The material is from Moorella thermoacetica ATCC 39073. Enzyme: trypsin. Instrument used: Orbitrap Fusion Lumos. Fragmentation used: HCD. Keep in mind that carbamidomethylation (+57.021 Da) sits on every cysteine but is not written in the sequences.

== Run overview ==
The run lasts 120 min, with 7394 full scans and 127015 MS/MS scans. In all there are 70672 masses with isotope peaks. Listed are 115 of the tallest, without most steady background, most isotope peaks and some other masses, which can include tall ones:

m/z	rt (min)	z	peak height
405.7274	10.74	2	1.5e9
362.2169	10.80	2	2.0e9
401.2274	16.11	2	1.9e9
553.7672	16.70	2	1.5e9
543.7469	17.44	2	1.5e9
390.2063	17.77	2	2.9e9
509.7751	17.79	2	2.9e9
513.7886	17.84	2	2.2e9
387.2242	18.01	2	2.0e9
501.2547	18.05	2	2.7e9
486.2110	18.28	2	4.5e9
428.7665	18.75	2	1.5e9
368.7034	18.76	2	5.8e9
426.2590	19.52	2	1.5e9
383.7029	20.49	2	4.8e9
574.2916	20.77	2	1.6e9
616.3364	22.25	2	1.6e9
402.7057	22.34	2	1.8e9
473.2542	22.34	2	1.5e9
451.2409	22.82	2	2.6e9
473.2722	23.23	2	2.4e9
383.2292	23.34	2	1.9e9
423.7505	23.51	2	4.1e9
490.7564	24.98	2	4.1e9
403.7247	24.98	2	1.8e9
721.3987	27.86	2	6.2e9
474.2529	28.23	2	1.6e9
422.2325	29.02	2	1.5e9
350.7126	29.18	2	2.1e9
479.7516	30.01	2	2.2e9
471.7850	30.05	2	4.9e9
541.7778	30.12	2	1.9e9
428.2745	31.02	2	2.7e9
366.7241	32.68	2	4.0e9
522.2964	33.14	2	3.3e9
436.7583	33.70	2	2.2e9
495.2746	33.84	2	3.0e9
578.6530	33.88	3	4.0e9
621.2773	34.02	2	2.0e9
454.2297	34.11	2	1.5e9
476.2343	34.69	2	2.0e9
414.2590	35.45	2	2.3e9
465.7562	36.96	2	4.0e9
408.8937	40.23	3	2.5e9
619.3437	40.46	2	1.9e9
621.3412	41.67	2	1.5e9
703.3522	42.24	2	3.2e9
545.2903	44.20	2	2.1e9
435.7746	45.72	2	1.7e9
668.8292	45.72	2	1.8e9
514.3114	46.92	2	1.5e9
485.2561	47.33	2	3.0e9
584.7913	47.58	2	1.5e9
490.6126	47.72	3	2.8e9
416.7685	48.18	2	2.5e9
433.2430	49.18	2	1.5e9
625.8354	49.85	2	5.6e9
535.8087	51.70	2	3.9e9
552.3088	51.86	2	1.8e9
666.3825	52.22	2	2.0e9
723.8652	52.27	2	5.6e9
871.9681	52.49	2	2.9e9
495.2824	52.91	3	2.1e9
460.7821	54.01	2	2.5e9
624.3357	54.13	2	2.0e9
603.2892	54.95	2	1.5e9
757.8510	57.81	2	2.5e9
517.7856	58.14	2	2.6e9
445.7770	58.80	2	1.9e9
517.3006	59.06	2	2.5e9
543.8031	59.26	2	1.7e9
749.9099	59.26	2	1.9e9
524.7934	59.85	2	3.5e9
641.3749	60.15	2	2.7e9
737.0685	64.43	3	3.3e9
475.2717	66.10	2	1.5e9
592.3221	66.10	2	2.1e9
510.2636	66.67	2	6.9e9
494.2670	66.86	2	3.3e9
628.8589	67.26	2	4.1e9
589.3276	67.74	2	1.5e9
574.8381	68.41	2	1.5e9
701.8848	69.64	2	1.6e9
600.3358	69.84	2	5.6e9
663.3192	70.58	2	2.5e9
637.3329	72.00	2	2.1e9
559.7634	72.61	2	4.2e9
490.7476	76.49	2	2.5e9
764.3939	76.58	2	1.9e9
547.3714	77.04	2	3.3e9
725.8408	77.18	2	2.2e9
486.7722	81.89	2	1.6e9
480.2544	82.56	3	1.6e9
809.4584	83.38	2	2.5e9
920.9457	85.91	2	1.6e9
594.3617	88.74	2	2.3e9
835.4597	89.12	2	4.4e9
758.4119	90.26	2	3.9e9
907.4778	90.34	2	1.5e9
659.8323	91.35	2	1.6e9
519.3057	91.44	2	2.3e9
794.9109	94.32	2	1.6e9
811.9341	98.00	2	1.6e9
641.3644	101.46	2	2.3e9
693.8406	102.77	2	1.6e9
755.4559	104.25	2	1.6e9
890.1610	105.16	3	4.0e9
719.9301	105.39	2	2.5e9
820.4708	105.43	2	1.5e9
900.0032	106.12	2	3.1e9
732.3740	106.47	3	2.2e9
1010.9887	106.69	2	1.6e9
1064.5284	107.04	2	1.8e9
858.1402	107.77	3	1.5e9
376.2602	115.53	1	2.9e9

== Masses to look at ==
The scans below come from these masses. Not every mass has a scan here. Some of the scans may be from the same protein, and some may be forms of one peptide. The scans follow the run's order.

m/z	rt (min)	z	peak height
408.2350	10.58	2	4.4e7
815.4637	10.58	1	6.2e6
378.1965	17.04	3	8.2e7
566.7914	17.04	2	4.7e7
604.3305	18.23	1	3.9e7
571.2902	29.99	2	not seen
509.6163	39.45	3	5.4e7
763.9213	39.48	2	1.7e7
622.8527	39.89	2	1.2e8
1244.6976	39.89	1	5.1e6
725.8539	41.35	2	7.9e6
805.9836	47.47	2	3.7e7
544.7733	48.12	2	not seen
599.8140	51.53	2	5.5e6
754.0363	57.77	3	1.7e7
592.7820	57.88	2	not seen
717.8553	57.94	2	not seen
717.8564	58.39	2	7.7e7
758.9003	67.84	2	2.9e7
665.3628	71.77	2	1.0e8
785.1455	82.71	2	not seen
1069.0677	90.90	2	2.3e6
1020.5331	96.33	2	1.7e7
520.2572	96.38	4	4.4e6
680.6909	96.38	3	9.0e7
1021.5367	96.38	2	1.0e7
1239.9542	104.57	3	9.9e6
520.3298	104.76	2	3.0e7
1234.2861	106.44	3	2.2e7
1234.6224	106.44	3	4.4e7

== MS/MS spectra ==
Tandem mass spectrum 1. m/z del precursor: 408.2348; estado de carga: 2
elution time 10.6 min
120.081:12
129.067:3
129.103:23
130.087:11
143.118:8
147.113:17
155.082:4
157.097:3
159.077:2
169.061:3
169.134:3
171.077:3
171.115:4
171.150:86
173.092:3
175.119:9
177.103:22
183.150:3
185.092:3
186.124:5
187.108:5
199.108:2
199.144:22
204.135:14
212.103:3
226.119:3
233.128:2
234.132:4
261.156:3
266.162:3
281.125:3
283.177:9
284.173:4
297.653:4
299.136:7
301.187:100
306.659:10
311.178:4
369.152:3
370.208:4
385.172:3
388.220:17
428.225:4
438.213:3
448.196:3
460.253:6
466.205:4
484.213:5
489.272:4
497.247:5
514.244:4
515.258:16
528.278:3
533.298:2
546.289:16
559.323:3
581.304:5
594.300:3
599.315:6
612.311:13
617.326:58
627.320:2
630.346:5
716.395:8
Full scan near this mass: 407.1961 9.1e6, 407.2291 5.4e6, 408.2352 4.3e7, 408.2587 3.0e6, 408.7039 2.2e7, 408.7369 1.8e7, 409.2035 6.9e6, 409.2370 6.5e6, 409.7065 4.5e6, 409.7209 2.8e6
Ions assigned: int AG = 129.07, y1-H2O = 129.10, y1-NH3 = 130.09, int VA-CO = 143.12, y1 = 147.11, int PG = 155.08, int SP-CO = 157.10, int GT = 159.08, int VA = 171.12, a2 = 171.15, int SP = 185.09, y2-H2O = 186.12, y2-NH3 = 187.11, b2 = 199.14, y2 = 204.14, y3-H2O = 283.18, y3 = 301.19, y4-H2O = 370.21, y4 = 388.22, y5 = 489.27, y6-H2O = 528.28, y6 = 546.29, y7-H2O = 599.32, y7 = 617.33, y8 = 716.40
Call: VVAGTSPGK
Confidence in the match: secure

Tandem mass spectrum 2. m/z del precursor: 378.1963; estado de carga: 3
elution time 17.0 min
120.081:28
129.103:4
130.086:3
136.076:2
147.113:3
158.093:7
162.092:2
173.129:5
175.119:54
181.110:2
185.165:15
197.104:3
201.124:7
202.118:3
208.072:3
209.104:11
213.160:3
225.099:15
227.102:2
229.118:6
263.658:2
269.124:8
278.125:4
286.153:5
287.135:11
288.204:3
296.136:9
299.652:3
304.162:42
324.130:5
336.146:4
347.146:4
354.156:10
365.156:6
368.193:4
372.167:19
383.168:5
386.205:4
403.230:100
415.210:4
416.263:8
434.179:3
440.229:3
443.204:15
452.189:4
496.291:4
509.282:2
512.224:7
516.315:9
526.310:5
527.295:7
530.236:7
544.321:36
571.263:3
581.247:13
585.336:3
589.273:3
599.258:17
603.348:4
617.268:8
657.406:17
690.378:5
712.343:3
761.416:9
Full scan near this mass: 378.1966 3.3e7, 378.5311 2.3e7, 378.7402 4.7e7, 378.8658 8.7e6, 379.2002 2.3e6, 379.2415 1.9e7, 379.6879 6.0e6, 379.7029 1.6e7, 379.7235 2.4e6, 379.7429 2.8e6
Ions assigned: immonium F = 120.08, y1-NH3 = 158.09, int SI-CO = 173.13, y1 = 175.12, int HA-CO = 181.11, int IV-CO = 185.17, int SH-CO = 197.10, int SI = 201.12, y3 2+ = 202.12, int HA = 209.10, int IV = 213.16, int SH = 225.10, int VE = 229.12, int SHA-H2O = 278.13, y2-H2O = 286.15, y2-NH3 = 287.14, int SHA = 296.14, y2 = 304.16, b3-H2O = 354.16, b3 = 372.17, int SHAS = 383.17, y3-NH3 = 386.21, y3 = 403.23, b8 2+ = 415.21, b4 = 443.20, b5-H2O = 512.22, y4 = 516.32, b5 = 530.24, y5-H2O = 585.34, a6 = 589.27, b6-H2O = 599.26, y5 = 603.35, b6 = 617.27, y6 = 690.38, b7-H2O = 712.34, y7 = 761.42
Call: FSHASSIVER
Confidence in the match: secure

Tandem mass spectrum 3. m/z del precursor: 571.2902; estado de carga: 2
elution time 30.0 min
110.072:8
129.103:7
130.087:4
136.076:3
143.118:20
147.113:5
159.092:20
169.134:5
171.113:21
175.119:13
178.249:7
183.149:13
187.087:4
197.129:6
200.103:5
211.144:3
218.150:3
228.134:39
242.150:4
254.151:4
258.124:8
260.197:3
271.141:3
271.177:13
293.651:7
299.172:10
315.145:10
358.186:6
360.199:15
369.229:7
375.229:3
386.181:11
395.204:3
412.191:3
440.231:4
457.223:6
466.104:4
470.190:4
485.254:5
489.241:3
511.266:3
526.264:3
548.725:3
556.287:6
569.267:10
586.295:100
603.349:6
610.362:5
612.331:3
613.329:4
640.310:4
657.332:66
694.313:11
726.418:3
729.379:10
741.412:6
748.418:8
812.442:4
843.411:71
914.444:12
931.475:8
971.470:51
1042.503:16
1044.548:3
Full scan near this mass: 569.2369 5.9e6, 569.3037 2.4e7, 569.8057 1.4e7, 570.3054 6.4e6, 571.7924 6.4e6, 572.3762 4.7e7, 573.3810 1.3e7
Ions assigned: a2 = 143.12, immonium W = 159.09, b2 = 171.11, y1 = 175.12, int AGA = 200.10, b3 = 228.13, int AW = 258.12, a4 = 271.18, y5 2+ = 293.65, b4 = 299.17, int GAW = 315.15, y3 = 360.20, int AGAW = 386.18, b5 = 485.25, y4 = 489.24, b6 = 556.29, y5-NH3 = 569.27, y5 = 586.30, y6-NH3 = 640.31, y6 = 657.33, y7 = 843.41, y8 = 914.44, y9 = 971.47, y10 = 1042.50
Call: VAGAWAPEGQR
Confidence in the match: secure

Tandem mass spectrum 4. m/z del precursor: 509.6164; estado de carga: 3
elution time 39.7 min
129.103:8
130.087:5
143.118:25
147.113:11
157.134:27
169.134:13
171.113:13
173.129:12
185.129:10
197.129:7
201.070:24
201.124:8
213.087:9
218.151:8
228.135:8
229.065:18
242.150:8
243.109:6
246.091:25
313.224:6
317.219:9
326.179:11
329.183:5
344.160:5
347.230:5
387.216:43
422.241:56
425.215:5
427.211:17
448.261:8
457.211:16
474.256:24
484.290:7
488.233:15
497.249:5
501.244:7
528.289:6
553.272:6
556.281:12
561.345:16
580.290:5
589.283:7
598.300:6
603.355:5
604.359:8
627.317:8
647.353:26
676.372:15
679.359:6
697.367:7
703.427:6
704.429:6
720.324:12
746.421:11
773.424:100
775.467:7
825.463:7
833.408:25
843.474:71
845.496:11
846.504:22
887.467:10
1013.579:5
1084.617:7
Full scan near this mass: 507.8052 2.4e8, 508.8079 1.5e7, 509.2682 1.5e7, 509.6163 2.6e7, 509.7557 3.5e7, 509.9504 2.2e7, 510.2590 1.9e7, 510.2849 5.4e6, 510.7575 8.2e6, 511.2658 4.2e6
Ions assigned: y1-H2O = 129.10, y1-NH3 = 130.09, y1 = 147.11, int VAG = 228.14, int AGI = 242.15, b3 = 243.11, int QTV = 329.18, b4 = 344.16, y3 = 347.23, y7 2+ = 422.24, b5-H2O = 425.22, y4 = 484.29, int PVYH = 497.25, int VYHT = 501.24, b7-H2O = 553.27, int PVYHT = 598.30, y5 = 647.35, int PVYHTV = 697.37, y6 = 746.42, y7-H2O = 825.46, y7 = 843.47, y9 = 1013.58, y10 = 1084.62
Call: GGQTVAGIPVYHTVK
Confidence in the match: secure

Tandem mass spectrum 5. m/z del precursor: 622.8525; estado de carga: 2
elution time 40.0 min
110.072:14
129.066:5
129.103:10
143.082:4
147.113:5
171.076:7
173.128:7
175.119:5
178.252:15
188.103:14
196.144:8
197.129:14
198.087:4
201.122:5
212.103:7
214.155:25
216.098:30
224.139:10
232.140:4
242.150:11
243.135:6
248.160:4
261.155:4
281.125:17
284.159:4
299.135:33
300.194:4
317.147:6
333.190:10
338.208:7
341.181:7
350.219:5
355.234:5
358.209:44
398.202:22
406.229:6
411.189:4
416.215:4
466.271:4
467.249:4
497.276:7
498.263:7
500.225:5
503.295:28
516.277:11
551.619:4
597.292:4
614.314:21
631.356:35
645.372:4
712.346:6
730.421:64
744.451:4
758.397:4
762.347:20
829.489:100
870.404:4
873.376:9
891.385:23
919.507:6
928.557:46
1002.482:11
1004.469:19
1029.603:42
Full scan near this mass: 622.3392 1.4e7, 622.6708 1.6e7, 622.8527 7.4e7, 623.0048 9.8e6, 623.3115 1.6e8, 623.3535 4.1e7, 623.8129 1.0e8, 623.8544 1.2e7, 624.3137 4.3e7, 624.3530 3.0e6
Ions assigned: int TV-CO = 173.13, y1 = 175.12, a2 = 188.10, b2-H2O = 198.09, int TV = 201.12, b2 = 216.10, y2 = 232.14, b3-H2O = 299.14, int TVV = 300.19, b3 = 317.15, y3 = 333.19, b4-H2O = 398.20, b4 = 416.22, b5-H2O = 497.28, b5-NH3 = 498.26, y5 = 503.30, y6 = 631.36, y7 = 730.42, y8 = 829.49, y9 = 928.56, y10 = 1029.60
Call: NTTVVVQGITGR
Confidence in the match: secure
Likely also present: QLIEMDGTPNK (2+), giving y1 = 147.11, b2 = 242.15, y2 = 261.16, b3 = 355.23, y3 = 358.21, y5 = 516.28, y7 = 762.35, y8 = 891.39, y9 = 1004.47

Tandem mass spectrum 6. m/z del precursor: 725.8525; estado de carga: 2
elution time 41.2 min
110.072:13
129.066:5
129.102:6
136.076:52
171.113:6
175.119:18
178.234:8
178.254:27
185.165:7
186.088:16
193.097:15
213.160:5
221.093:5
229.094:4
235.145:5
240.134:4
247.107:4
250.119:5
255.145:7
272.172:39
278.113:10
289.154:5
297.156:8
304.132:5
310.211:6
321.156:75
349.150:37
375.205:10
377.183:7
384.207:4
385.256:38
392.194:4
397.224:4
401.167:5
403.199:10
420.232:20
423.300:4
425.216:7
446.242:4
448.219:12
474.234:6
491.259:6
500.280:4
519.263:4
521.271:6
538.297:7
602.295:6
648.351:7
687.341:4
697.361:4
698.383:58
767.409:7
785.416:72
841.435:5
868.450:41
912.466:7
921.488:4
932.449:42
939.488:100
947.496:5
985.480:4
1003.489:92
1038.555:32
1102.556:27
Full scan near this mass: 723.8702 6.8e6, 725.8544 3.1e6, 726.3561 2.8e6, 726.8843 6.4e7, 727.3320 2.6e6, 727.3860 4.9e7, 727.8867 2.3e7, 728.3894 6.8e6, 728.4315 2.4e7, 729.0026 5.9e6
Ions assigned: b2 = 129.07, immonium Y = 136.08, int VA = 171.11, y1 = 175.12, b3 = 186.09, int GY-CO = 193.10, int GY = 221.09, y2-NH3 = 255.15, y2 = 272.17, int GGY = 278.11, a4 = 321.16, b4 = 349.15, int GGYV = 377.18, y7-H2O 2+ = 384.21, y3 = 385.26, int SPTD = 401.17, b5 = 448.22, y4 = 500.28, b7-CH4SO = 602.30, y6 = 698.38, y7-H2O = 767.41, y7 = 785.42, y8-CH4SO = 868.45, y8 = 932.45, y9-CH4SO = 939.49, y9-H2O = 985.48, y9 = 1003.49, y10-CH4SO = 1038.56, y10 = 1102.56
Call: AGGYVAM[+15.9949]SPTDIPR
Confidence in the match: secure

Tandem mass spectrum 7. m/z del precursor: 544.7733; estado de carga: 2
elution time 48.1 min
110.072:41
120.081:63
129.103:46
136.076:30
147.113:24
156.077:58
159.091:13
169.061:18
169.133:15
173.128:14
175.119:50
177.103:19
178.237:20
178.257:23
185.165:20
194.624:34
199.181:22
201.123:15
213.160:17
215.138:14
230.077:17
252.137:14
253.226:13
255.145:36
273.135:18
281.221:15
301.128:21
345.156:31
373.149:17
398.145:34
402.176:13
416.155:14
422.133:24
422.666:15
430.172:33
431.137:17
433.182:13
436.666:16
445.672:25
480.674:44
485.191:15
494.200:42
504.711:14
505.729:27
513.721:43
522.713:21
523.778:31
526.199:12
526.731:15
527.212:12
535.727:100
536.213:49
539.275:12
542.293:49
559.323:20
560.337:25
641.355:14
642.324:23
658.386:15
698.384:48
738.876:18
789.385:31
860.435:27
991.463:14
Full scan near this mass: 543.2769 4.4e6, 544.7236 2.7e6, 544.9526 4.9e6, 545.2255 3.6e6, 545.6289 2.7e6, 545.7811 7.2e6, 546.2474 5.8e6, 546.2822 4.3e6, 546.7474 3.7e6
Ions assigned: immonium H = 110.07, immonium F = 120.08, y1 = 156.08, b2-H2O = 169.06, y2 = 255.15, b4-H2O = 373.15, b5-H2O = 430.17, y5 = 542.29, y7 = 698.38
Call: EGGFGVSTVVH
Confidence in the match: secure

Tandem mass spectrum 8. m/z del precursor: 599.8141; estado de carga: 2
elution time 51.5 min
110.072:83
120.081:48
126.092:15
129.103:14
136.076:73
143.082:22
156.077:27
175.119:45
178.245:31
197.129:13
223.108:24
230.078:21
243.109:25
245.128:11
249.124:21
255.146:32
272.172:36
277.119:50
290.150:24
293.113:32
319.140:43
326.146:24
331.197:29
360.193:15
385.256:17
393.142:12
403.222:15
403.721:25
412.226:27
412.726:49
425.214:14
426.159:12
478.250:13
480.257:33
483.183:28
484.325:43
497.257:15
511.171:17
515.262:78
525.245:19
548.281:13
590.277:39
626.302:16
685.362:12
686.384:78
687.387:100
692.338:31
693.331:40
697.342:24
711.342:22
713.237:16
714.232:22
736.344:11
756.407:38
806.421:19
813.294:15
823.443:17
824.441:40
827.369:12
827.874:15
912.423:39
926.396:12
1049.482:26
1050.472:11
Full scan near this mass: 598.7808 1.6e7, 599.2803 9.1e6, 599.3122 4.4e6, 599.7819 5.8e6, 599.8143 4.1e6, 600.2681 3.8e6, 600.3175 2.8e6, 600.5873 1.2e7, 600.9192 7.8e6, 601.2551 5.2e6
Compared with scan 4, this peptide measures about 328.21 Da lighter. Recurring here: that scan's b3. Shifted by that mass: that scan's y4 to 156.08 (y1 here), y5 to 319.14 (y2 here), y7 to 515.26 (y4 here), y9 to 685.36 (y6 here), y10 to 756.41 (y7 here).
Ions assigned: immonium H = 110.07, immonium Y = 136.08, y1 = 156.08, b3 = 243.11, y2 = 319.14, b4-H2O = 326.15, int PVY = 360.19, b5-H2O = 425.21, y4 = 515.26, y6 = 685.36, y7 = 756.41
Call: GGQTVAGIPVYH
Confidence in the match: secure

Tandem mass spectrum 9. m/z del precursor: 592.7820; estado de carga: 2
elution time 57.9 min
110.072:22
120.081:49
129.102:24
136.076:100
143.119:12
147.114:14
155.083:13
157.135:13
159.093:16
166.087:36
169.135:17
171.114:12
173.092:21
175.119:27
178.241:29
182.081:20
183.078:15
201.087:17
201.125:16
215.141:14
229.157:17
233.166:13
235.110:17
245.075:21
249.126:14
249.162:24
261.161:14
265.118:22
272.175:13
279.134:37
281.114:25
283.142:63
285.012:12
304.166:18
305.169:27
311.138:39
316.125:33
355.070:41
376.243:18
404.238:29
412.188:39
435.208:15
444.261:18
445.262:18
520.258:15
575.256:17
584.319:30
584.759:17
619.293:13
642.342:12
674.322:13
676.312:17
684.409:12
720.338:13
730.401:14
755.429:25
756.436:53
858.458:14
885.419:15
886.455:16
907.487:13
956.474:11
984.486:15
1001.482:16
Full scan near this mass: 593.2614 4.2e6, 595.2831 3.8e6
Ions assigned: immonium H = 110.07, immonium F = 120.08, y1 = 166.09, a2 = 173.09, b2-H2O = 183.08, b2 = 201.09, y2 = 281.11, b6-H2O = 619.29, b7-H2O = 676.31, y8 = 885.42, b9-H2O = 886.46, y9 = 984.49, b10-H2O = 1001.48
Call: EAVAEHGPIDF
Confidence in the match: favoured

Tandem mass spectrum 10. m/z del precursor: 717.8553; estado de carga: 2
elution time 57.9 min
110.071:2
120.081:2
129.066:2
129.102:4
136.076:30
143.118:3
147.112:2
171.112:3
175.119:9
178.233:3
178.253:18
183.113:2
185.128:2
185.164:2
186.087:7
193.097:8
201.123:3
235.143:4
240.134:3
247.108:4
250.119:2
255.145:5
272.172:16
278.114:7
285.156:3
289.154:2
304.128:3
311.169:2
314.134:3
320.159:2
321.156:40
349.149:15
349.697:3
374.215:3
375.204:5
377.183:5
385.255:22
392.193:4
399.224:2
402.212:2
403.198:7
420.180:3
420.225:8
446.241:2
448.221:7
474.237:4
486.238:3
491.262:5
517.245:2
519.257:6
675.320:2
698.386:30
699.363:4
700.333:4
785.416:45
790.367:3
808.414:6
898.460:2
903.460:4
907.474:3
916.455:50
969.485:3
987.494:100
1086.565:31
Against scan 6, the neutral mass is about 15.99 Da lighter. The peaks in common include that scan's b3, b4, b5, y1, y2, y3, y6 and y7. Moved by the same mass: that scan's y8 to 916.46, y9 to 987.49, y10 to 1086.57.
Ions assigned: b2 = 129.07, immonium Y = 136.08, int VA-CO = 143.12, int VA = 171.11, y1 = 175.12, b3 = 186.09, y2-NH3 = 255.15, y2 = 272.17, int GGY = 278.11, int PTD = 314.13, int GYV = 320.16, a4 = 321.16, b4 = 349.15, int GGYV = 377.18, y3 = 385.26, a5 = 420.23, b5 = 448.22, a6 = 491.26, b6 = 519.26, y6 = 698.39, y7 = 785.42, y8 = 916.46, y9-H2O = 969.49, y9 = 987.49, y10 = 1086.57
Call: AGGYVAMSPTDIPR
Confidence in the match: secure

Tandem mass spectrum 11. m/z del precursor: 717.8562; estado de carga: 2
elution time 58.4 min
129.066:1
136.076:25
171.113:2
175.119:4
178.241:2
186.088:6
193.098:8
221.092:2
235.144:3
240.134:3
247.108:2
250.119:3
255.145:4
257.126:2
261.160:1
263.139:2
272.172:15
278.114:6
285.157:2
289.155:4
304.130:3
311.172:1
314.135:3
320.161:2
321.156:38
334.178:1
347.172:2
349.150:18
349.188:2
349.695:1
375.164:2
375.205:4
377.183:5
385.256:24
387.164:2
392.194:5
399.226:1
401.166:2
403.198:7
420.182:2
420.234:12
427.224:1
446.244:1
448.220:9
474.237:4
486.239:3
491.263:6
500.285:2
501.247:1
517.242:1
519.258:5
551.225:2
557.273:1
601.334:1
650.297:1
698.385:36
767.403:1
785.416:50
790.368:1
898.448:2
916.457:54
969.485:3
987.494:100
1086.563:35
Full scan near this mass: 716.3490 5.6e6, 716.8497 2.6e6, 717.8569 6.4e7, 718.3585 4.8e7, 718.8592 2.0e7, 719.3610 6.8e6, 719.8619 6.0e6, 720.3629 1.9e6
The same precursor as scan 10 and at about the same time. The peaks in common include that scan's y1, y2, y3, y6, y7, y8, y9 and y10.
Ions assigned: b2 = 129.07, immonium Y = 136.08, int VA = 171.11, y1 = 175.12, b3 = 186.09, int GY-CO = 193.10, int GY = 221.09, int YV-CO = 235.14, y2-NH3 = 255.15, int YV = 263.14, y2 = 272.17, int GGY = 278.11, int PTD = 314.14, int GYV = 320.16, a4 = 321.16, int YVA = 334.18, b4 = 349.15, int GGYV = 377.18, y3 = 385.26, int SPTD = 401.17, b5 = 448.22, a6 = 491.26, y4 = 500.29, b6-H2O = 501.25, b6 = 519.26, y5 = 601.33, b7 = 650.30, y6 = 698.39, y7-H2O = 767.40, y7 = 785.42, y8-H2O = 898.45, y8 = 916.46, y9-H2O = 969.49, y9 = 987.49, y10 = 1086.56
Call: AGGYVAMSPTDIPR
Confidence in the match: secure

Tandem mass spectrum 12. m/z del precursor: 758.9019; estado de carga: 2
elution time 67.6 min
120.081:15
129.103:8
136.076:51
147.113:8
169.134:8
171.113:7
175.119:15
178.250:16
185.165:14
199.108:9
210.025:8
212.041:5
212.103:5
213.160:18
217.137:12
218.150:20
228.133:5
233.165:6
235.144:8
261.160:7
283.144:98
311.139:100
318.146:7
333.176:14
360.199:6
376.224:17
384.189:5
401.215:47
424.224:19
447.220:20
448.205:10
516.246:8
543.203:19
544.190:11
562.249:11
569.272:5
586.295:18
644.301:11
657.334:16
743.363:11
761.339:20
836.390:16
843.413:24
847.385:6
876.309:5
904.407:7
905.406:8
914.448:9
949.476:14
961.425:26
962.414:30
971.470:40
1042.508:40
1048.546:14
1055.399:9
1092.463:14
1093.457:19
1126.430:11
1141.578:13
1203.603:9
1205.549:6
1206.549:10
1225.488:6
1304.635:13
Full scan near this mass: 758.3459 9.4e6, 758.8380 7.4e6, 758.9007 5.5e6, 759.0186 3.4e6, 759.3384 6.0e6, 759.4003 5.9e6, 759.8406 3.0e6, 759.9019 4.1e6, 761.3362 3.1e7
Compared with scan 3, this peptide measures about 375.22 Da heavier. Recurring here: scan 3's y1, y3, y5, y6, y7, y8, y9 and y10.
Ions assigned: immonium Y = 136.08, y1 = 175.12, a2 = 185.17, b2 = 213.16, int VAG = 228.13, y3 = 360.20, b3 = 376.22, y5-NH3 = 569.27, y5 = 586.30, y6 = 657.33, y7 = 843.41, y8 = 914.45, y9 = 971.47, y10 = 1042.51, y11 = 1141.58, y12 = 1304.64
Call: VIYVAGAWAPEGQR
Confidence in the match: secure

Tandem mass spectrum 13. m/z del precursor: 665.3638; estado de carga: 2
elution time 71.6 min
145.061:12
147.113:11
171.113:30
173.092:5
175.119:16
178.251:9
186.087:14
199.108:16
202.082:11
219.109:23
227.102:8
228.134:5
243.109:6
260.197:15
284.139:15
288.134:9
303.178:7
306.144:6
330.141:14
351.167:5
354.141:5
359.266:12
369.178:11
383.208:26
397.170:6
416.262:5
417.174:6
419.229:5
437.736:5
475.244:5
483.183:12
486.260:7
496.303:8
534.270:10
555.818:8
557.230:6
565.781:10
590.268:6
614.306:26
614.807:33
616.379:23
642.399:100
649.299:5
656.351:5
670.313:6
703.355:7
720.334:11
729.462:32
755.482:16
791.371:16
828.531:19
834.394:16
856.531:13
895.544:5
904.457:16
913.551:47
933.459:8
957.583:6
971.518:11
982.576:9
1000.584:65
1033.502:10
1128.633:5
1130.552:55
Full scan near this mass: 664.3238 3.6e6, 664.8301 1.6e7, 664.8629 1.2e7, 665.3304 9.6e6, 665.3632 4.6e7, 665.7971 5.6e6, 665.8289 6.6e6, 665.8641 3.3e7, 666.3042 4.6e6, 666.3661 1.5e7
Ions assigned: b2 = 145.06, y1 = 147.11, b3 = 202.08, int GGQ = 243.11, y2 = 260.20, b4 = 330.14, y3 = 359.27, int PWV = 383.21, b5 = 417.17, y10-H2O 2+ = 555.82, b7-H2O = 557.23, y5 = 642.40, p-H2O 2+ = 656.35, b8-H2O = 670.31, y6 = 755.48, y7 = 856.53, y8-H2O = 895.54, y8 = 913.55, y9-H2O = 982.58, y9 = 1000.58, y10 = 1128.63
Call: SGGQSGTIPWVLK
Confidence in the match: secure
Likely also present: TPPELAADLMDR (2+), giving y1 = 175.12, b2 = 199.11, y4 = 534.27, y5 = 649.30, y6 = 720.33, y7 = 791.37, y8 = 904.46, y9 = 1033.50, y10 = 1130.55

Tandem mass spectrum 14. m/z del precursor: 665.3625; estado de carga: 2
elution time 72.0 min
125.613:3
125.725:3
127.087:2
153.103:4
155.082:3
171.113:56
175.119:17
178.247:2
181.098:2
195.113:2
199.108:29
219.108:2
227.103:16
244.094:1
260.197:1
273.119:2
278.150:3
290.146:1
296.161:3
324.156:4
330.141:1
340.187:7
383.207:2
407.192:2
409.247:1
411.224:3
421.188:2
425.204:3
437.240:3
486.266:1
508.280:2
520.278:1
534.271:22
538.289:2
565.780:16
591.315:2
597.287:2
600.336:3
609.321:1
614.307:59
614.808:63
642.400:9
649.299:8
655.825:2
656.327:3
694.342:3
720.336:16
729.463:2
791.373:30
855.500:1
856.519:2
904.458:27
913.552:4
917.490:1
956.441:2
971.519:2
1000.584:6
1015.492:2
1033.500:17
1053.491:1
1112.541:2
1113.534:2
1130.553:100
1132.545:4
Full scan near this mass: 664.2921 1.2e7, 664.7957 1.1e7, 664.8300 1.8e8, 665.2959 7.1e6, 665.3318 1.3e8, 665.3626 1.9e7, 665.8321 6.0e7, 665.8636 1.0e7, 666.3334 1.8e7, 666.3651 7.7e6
The same precursor as scan 13 and at about the same time. The peaks in common include scan 13's b4, y2, y5, y8 and y9.
Ions assigned: y2 = 260.20, b4 = 330.14, y5 = 642.40, y8 = 913.55, y9 = 1000.58, b11-NH3 = 1053.49
Call: SGGQSGTIPWVLK
Confidence in the match: probable
Likely also present: TPPELAADLMDR (2+), giving y1 = 175.12, b2 = 199.11, y2 = 290.15, b3 = 296.16, y3 = 421.19, b4 = 425.20, y4 = 534.27, b5 = 538.29, b6 = 609.32, y5 = 649.30, y6 = 720.34, y7 = 791.37, y8 = 904.46, y9 = 1033.50, y10 = 1130.55

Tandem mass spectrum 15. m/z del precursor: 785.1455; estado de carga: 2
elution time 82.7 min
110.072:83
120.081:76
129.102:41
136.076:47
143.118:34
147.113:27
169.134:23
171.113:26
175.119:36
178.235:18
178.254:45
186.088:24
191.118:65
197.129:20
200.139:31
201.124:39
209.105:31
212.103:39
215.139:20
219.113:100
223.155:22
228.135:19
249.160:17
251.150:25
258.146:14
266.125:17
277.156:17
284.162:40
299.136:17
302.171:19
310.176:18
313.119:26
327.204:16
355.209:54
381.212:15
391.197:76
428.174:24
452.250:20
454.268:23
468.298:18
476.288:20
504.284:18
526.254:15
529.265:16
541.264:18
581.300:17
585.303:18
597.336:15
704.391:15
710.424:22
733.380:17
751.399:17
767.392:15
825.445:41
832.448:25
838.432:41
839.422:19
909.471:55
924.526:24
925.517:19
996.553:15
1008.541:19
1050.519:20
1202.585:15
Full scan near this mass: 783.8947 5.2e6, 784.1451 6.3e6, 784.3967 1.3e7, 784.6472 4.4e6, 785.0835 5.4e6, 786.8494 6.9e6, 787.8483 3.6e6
Ions assigned: -
Call: no confident match
A peptide near this m/z would explain some peaks: VPWIHAQITNGGAVASGIEAAYK (3+), giving y1 = 147.11, b2 = 197.13, y2 = 310.18, y3 = 381.21, y4 = 452.25, b6 = 704.39, y7 = 751.40, b7 = 832.45, y8 = 838.43, y9 = 909.47, y10 = 1008.54

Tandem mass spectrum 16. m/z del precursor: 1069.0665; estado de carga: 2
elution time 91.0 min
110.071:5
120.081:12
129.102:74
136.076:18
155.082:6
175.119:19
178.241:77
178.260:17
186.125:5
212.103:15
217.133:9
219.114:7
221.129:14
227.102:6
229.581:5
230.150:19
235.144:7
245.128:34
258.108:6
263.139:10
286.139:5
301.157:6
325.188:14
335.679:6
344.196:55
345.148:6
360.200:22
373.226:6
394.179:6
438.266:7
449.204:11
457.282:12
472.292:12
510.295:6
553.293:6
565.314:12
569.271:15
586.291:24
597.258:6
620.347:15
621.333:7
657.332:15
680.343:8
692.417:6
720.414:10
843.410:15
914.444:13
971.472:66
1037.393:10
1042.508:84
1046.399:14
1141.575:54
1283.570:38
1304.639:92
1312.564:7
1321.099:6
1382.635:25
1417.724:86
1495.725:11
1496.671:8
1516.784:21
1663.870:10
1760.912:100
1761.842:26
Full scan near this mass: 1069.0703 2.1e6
Relative to scan 12, the neutral mass is about 620.33 Da heavier. The peaks in common include that scan's y5, y6, y7, y8, y9, y10, y11 and y12.
Ions assigned: immonium F = 120.08, immonium Y = 136.08, y1 = 175.12, int PF-CO = 217.13, a2 = 221.13, int PE = 227.10, int TK = 230.15, int YV-CO = 235.14, int PF = 245.13, int YV = 263.14, int PFV = 344.20, y3 = 360.20, int KPF = 373.23, int PFVI = 457.28, int KPFV = 472.29, y5-NH3 = 569.27, y5 = 586.29, int PFVIY = 620.35, b5 = 621.33, y6 = 657.33, a6 = 692.42, b6 = 720.41, y7 = 843.41, y8 = 914.44, y9 = 971.47, y10 = 1042.51, y11 = 1141.58, y12 = 1304.64, y13 = 1417.72, y14 = 1516.78, y15 = 1663.87, y16 = 1760.91
Call: FTKPFVIYVAGAWAPEGQR
Confidence in the match: secure

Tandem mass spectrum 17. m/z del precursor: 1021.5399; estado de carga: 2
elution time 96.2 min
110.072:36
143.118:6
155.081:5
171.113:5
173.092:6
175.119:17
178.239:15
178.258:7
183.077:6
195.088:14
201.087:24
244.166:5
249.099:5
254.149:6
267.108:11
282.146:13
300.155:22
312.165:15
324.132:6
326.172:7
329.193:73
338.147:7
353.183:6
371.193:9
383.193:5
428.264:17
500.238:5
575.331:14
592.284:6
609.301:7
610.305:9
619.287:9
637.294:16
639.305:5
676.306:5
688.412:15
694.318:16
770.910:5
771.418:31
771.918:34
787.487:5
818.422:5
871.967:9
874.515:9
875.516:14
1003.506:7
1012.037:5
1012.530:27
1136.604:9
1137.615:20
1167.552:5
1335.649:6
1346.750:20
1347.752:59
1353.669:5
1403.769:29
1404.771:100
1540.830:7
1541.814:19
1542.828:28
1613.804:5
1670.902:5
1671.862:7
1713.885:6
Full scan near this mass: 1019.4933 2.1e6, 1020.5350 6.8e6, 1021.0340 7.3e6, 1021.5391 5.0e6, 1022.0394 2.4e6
Ions assigned: immonium H = 110.07, int AV-CO = 143.12, int GP = 155.08, int AV = 171.11, a2 = 173.09, y1 = 175.12, b2-H2O = 183.08, int HG = 195.09, b2 = 201.09, int EH-H2O = 249.10, int VPG = 254.15, int EH = 267.11, b3-H2O = 282.15, b3 = 300.16, y3-NH3 = 312.17, int EHG = 324.13, int PID = 326.17, y3 = 329.19, int AEH = 338.15, b4-H2O = 353.18, b4 = 371.19, int GPID = 383.19, y4 = 428.26, b5 = 500.24, y5 = 575.33, a6 = 609.30, a6 iso1 = 610.31, b6-H2O = 619.29, b6 = 637.29, b7-H2O = 676.31, y6 = 688.41, b7 = 694.32, y14 2+ = 770.91, y14 2+ iso1 = 771.42, y14 2+ iso2 = 771.92, y7 = 787.49, y8 = 874.52, y8 iso1 = 875.52, y10 = 1136.60, y10 iso1 = 1137.62, y12 = 1346.75, y12 iso1 = 1347.75, y13 = 1403.77, y13 iso1 = 1404.77, y14 = 1540.83
Call: EAVAEHGPIDFSVIFVPGR via the M+2 peak
Confidence in the match: secure

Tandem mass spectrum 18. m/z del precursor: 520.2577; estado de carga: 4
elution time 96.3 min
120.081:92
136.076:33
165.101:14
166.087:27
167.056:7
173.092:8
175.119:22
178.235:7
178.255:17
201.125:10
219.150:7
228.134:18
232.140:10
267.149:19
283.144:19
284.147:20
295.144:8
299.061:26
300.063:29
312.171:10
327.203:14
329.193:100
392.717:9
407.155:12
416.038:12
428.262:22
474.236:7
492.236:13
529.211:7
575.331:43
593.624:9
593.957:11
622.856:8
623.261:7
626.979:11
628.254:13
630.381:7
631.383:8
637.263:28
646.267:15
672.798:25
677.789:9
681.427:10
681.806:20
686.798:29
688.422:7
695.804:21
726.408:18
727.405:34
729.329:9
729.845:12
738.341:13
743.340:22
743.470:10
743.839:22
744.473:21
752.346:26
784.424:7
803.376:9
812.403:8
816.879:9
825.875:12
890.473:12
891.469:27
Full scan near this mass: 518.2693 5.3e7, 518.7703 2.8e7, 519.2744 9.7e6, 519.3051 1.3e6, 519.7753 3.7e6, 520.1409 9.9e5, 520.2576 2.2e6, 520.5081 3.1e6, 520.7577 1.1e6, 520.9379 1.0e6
Ions assigned: immonium F = 120.08, y3 2+ = 165.10, a2 = 173.09, y1 = 175.12, y2 = 232.14, y3-NH3 = 312.17, y3 = 329.19, y4 = 428.26, y5 = 575.33, y16 3+ = 593.62, y16 3+ iso1 = 593.96, b12-H2O 2+ = 637.26, b12 2+ = 646.27, b13-H2O 2+ = 686.80, y6 = 688.42, b13 2+ = 695.80, b14-H2O 2+ = 743.34, b14-H2O 2+ iso1 = 743.84, b14 2+ = 752.35, b15-H2O 2+ = 816.88, b15 2+ = 825.88
Call: EAVAEHGPIDFSVIFVPGR + a potassium ion in place of a proton (+37.956 Da) (site open)
Confidence in the match: probable

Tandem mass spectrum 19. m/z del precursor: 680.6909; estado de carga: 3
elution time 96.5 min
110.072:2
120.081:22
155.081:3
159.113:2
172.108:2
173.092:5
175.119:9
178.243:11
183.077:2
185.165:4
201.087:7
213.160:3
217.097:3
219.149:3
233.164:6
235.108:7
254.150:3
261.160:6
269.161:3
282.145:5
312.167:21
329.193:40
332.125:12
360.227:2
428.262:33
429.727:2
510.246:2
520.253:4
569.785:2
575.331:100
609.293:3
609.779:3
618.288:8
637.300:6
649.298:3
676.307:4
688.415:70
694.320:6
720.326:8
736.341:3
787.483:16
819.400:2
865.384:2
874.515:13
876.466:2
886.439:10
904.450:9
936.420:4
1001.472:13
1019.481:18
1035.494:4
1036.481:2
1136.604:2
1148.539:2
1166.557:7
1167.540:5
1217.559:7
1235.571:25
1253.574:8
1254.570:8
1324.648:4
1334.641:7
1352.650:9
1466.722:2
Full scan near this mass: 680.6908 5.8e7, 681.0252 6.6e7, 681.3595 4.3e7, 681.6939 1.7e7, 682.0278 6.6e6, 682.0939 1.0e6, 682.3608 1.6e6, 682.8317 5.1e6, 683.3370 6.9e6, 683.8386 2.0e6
Relative to scan 18, the neutral mass is about 37.95 Da lighter. The peaks in common include that scan's y1, y3, y4, y5 and y6.
Ions assigned: immonium H = 110.07, immonium F = 120.08, int GP = 155.08, a2 = 173.09, y1 = 175.12, b2-H2O = 183.08, int VI-CO = 185.17, b2 = 201.09, int VI = 213.16, int FS-H2O = 217.10, int IF-CO = 233.16, int FS = 235.11, int VPG = 254.15, int IF = 261.16, b3-H2O = 282.15, y3-NH3 = 312.17, y3 = 329.19, int VIF = 360.23, y4 = 428.26, b10 2+ = 510.25, y5 = 575.33, b12-H2O 2+ = 618.29, b6 = 637.30, b7-H2O = 676.31, y6 = 688.42, b7 = 694.32, y7 = 787.48, y8 = 874.52, b9-H2O = 886.44, b9 = 904.45, b10-H2O = 1001.47, b10 = 1019.48, y10 = 1136.60, b11-H2O = 1148.54, b11 = 1166.56, b12-H2O = 1235.57, b12 = 1253.57, b12 iso1 = 1254.57, a13 = 1324.65, b13-H2O = 1334.64, b13 = 1352.65
Call: EAVAEHGPIDFSVIFVPGR
Confidence in the match: secure

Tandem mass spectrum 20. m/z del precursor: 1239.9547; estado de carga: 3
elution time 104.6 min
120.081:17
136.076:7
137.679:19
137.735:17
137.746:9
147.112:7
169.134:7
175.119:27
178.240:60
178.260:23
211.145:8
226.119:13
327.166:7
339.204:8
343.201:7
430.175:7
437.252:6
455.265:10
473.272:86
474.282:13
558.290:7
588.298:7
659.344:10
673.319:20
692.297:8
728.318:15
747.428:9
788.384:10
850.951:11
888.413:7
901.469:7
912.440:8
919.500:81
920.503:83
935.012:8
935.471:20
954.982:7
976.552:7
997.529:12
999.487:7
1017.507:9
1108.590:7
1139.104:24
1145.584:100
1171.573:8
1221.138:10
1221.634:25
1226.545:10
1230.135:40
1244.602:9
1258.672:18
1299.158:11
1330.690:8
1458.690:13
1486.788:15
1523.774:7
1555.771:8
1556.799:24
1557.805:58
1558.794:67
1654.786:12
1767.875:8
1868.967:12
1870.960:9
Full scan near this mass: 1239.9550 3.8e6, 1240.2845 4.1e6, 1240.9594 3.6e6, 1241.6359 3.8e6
Ions assigned: immonium F = 120.08, y1 = 147.11, int PQT = 327.17, b5-H2O = 430.18, int TVVH = 437.25, y4-H2O = 455.27, y4 = 473.27, int PLFEA = 558.29, y5 = 588.30, y6 = 659.34, int PLFEAD = 673.32, y7 = 788.38, y10 = 1145.58, b12 = 1171.57, y11 = 1258.67, b15 = 1458.69, y13 = 1486.79, y14 = 1557.81, b17 = 1654.79, b18 = 1767.88
Call: EGGFGVSTVVHTGTEPVLGTSM[+15.9949]ADLLPLFEADPQTK via the M+1 peak
Confidence in the match: probable

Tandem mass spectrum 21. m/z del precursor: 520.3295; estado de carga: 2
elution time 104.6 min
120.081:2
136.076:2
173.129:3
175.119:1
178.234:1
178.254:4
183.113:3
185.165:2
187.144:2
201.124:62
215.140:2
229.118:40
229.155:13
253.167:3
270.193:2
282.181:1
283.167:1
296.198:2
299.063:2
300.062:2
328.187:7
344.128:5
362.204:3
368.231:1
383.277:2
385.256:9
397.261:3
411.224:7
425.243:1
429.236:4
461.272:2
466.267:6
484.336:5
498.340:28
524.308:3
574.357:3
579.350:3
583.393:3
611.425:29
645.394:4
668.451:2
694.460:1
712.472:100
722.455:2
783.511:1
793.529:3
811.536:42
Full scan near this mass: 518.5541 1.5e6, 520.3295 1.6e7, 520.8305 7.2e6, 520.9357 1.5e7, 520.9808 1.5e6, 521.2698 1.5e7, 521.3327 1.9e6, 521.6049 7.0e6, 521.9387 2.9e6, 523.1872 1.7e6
Ions assigned: -
Call: no peptide assigned

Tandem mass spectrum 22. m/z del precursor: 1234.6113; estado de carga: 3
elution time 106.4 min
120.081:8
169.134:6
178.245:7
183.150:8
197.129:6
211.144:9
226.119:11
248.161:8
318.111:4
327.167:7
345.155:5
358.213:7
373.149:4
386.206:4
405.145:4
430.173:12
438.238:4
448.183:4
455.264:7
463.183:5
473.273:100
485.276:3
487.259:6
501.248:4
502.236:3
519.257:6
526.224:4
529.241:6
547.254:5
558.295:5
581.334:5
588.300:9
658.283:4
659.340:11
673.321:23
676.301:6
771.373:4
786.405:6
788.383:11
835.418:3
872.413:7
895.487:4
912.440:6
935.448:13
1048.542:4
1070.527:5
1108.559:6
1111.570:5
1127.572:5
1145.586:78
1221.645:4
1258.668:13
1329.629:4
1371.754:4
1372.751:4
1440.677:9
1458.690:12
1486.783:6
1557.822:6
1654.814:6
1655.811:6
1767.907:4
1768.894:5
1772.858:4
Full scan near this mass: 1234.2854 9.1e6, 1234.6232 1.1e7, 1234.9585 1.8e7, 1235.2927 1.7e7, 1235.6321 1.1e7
Ions assigned: immonium F = 120.08, int PV-CO = 169.13, int LP-CO = 183.15, int PV = 197.13, int LP = 211.14, int PQ = 226.12, y2 = 248.16, int MAD = 318.11, int PQT = 327.17, y3-H2O = 358.21, b4-H2O = 373.15, int SMAD = 405.15, b5-H2O = 430.17, b5 = 448.18, y4-H2O = 455.26, int FEAD = 463.18, y4 = 473.27, int PLFE = 487.26, a6 = 519.26, b6-H2O = 529.24, b6 = 547.25, int PLFEA = 558.30, y5 = 588.30, y6 = 659.34, int PLFEAD = 673.32, y7 = 788.38, y8 = 935.45, y9 = 1048.54, b11 = 1070.53, y10-H2O = 1127.57, y10 = 1145.59, y11 = 1258.67, y12 = 1371.75, y12 iso1 = 1372.75, b15-H2O = 1440.68, b15 = 1458.69, y13 = 1486.78, y14 = 1557.82, b17 = 1654.81, b17 iso1 = 1655.81, b18 = 1767.91
Call: EGGFGVSTVVHTGTEPVLGTSMADLLPLFEADPQTK via the M+1 peak
Confidence in the match: probable

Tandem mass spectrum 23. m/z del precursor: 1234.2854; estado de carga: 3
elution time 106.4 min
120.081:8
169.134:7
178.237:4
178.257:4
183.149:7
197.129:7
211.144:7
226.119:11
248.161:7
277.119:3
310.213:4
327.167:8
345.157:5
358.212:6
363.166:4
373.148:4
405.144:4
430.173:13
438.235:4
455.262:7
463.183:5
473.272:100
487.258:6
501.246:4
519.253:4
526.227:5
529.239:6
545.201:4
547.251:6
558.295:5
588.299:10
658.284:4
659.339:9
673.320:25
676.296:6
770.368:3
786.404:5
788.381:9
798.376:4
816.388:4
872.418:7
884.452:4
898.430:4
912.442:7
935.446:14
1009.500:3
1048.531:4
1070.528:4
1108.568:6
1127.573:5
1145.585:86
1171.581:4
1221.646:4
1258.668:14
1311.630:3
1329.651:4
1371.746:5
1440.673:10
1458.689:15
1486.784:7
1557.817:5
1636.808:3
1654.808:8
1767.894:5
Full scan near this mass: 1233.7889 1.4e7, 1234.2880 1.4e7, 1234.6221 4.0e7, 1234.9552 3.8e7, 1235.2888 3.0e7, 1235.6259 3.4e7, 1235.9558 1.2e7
Ions assigned: immonium F = 120.08, int PV-CO = 169.13, int LP-CO = 183.15, int PV = 197.13, int LP = 211.14, int PQ = 226.12, y2 = 248.16, int FE = 277.12, int PVL = 310.21, int PQT = 327.17, y3-H2O = 358.21, b4-H2O = 373.15, int SMAD = 405.14, b5-H2O = 430.17, y4-H2O = 455.26, int FEAD = 463.18, y4 = 473.27, int PLFE = 487.26, a6 = 519.25, b6-H2O = 529.24, b6 = 547.25, int PLFEA = 558.30, y5 = 588.30, y6 = 659.34, int PLFEAD = 673.32, y7-H2O = 770.37, y7 = 788.38, b9-H2O = 816.39, b18 2+ = 884.45, y8 = 935.45, y9 = 1048.53, b11 = 1070.53, y10-H2O = 1127.57, y10 = 1145.59, b12 = 1171.58, y11 = 1258.67, b14-H2O = 1311.63, b14 = 1329.65, y12 = 1371.75, b15-H2O = 1440.67, b15 = 1458.69, y13 = 1486.78, y14 = 1557.82, b17-H2O = 1636.81, b17 = 1654.81, b18 = 1767.89
Call: EGGFGVSTVVHTGTEPVLGTSMADLLPLFEADPQTK
Confidence in the match: secure

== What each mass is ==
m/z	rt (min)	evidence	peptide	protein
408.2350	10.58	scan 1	VVAGTSPGK	Succinyl-CoA synthetase (ADP-forming) alpha subunit (Q2RLF6)
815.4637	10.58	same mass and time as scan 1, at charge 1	VVAGTSPGK	Succinyl-CoA synthetase (ADP-forming) alpha subunit (Q2RLF6)
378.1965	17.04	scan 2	FSHASSIVER	Succinyl-CoA synthetase (ADP-forming) alpha subunit (Q2RLF6)
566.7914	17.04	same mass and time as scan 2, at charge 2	FSHASSIVER	Succinyl-CoA synthetase (ADP-forming) alpha subunit (Q2RLF6)
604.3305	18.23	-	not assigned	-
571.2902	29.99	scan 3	VAGAWAPEGQR	Succinyl-CoA synthetase (ADP-forming) alpha subunit (Q2RLF6)
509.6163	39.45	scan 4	GGQTVAGIPVYHTVK	Succinyl-CoA synthetase (ADP-forming) alpha subunit (Q2RLF6)
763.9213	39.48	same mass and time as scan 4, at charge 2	GGQTVAGIPVYHTVK	Succinyl-CoA synthetase (ADP-forming) alpha subunit (Q2RLF6)
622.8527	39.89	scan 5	NTTVVVQGITGR	Succinyl-CoA synthetase (ADP-forming) alpha subunit (Q2RLF6)
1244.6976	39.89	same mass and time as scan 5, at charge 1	NTTVVVQGITGR	Succinyl-CoA synthetase (ADP-forming) alpha subunit (Q2RLF6)
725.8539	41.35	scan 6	AGGYVAM[+15.9949]SPTDIPR	Succinyl-CoA synthetase (ADP-forming) alpha subunit (Q2RLF6)
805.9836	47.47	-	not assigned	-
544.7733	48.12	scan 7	EGGFGVSTVVH	Succinyl-CoA synthetase (ADP-forming) alpha subunit (Q2RLF6)
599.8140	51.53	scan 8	GGQTVAGIPVYH	Succinyl-CoA synthetase (ADP-forming) alpha subunit (Q2RLF6)
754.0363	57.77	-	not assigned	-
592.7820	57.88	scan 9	EAVAEHGPIDF (uncertain)	Succinyl-CoA synthetase (ADP-forming) alpha subunit (Q2RLF6), if the peptide is right
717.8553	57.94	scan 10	AGGYVAMSPTDIPR	Succinyl-CoA synthetase (ADP-forming) alpha subunit (Q2RLF6)
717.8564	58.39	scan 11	AGGYVAMSPTDIPR	Succinyl-CoA synthetase (ADP-forming) alpha subunit (Q2RLF6)
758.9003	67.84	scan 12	VIYVAGAWAPEGQR	Succinyl-CoA synthetase (ADP-forming) alpha subunit (Q2RLF6)
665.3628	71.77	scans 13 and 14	SGGQSGTIPWVLK	Succinyl-CoA synthetase (ADP-forming) alpha subunit (Q2RLF6)
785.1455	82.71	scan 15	not assigned	-
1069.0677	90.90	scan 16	FTKPFVIYVAGAWAPEGQR	Succinyl-CoA synthetase (ADP-forming) alpha subunit (Q2RLF6)
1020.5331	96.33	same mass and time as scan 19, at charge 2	EAVAEHGPIDFSVIFVPGR	Succinyl-CoA synthetase (ADP-forming) alpha subunit (Q2RLF6)
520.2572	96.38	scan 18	EAVAEHGPIDFSVIFVPGR with a potassium ion in place of a proton (+37.956 Da); the site is not settled	Succinyl-CoA synthetase (ADP-forming) alpha subunit (Q2RLF6)
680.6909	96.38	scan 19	EAVAEHGPIDFSVIFVPGR	Succinyl-CoA synthetase (ADP-forming) alpha subunit (Q2RLF6)
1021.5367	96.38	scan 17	EAVAEHGPIDFSVIFVPGR via the M+2 peak	Succinyl-CoA synthetase (ADP-forming) alpha subunit (Q2RLF6)
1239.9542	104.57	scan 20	EGGFGVSTVVHTGTEPVLGTSM[+15.9949]ADLLPLFEADPQTK via the M+1 peak	Succinyl-CoA synthetase (ADP-forming) alpha subunit (Q2RLF6)
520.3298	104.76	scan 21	not assigned	-
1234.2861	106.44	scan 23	EGGFGVSTVVHTGTEPVLGTSMADLLPLFEADPQTK	Succinyl-CoA synthetase (ADP-forming) alpha subunit (Q2RLF6)
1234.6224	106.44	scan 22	EGGFGVSTVVHTGTEPVLGTSMADLLPLFEADPQTK via the M+1 peak	Succinyl-CoA synthetase (ADP-forming) alpha subunit (Q2RLF6)

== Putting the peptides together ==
- Scans 1, 2, 3, 4, 5, 6, 7, 8, 10, 11, 12, 13, 14, 16, 17, 18, 19, 20, 22 and 23: 13 peptides of Succinyl-CoA synthetase (ADP-forming) alpha subunit (Moth_0399, Q2RLF6). These scans cover residues 8-19, 35-77, 161-209, 234-262 and 277-290 of its 298 residues. Scan 9 may belong here too.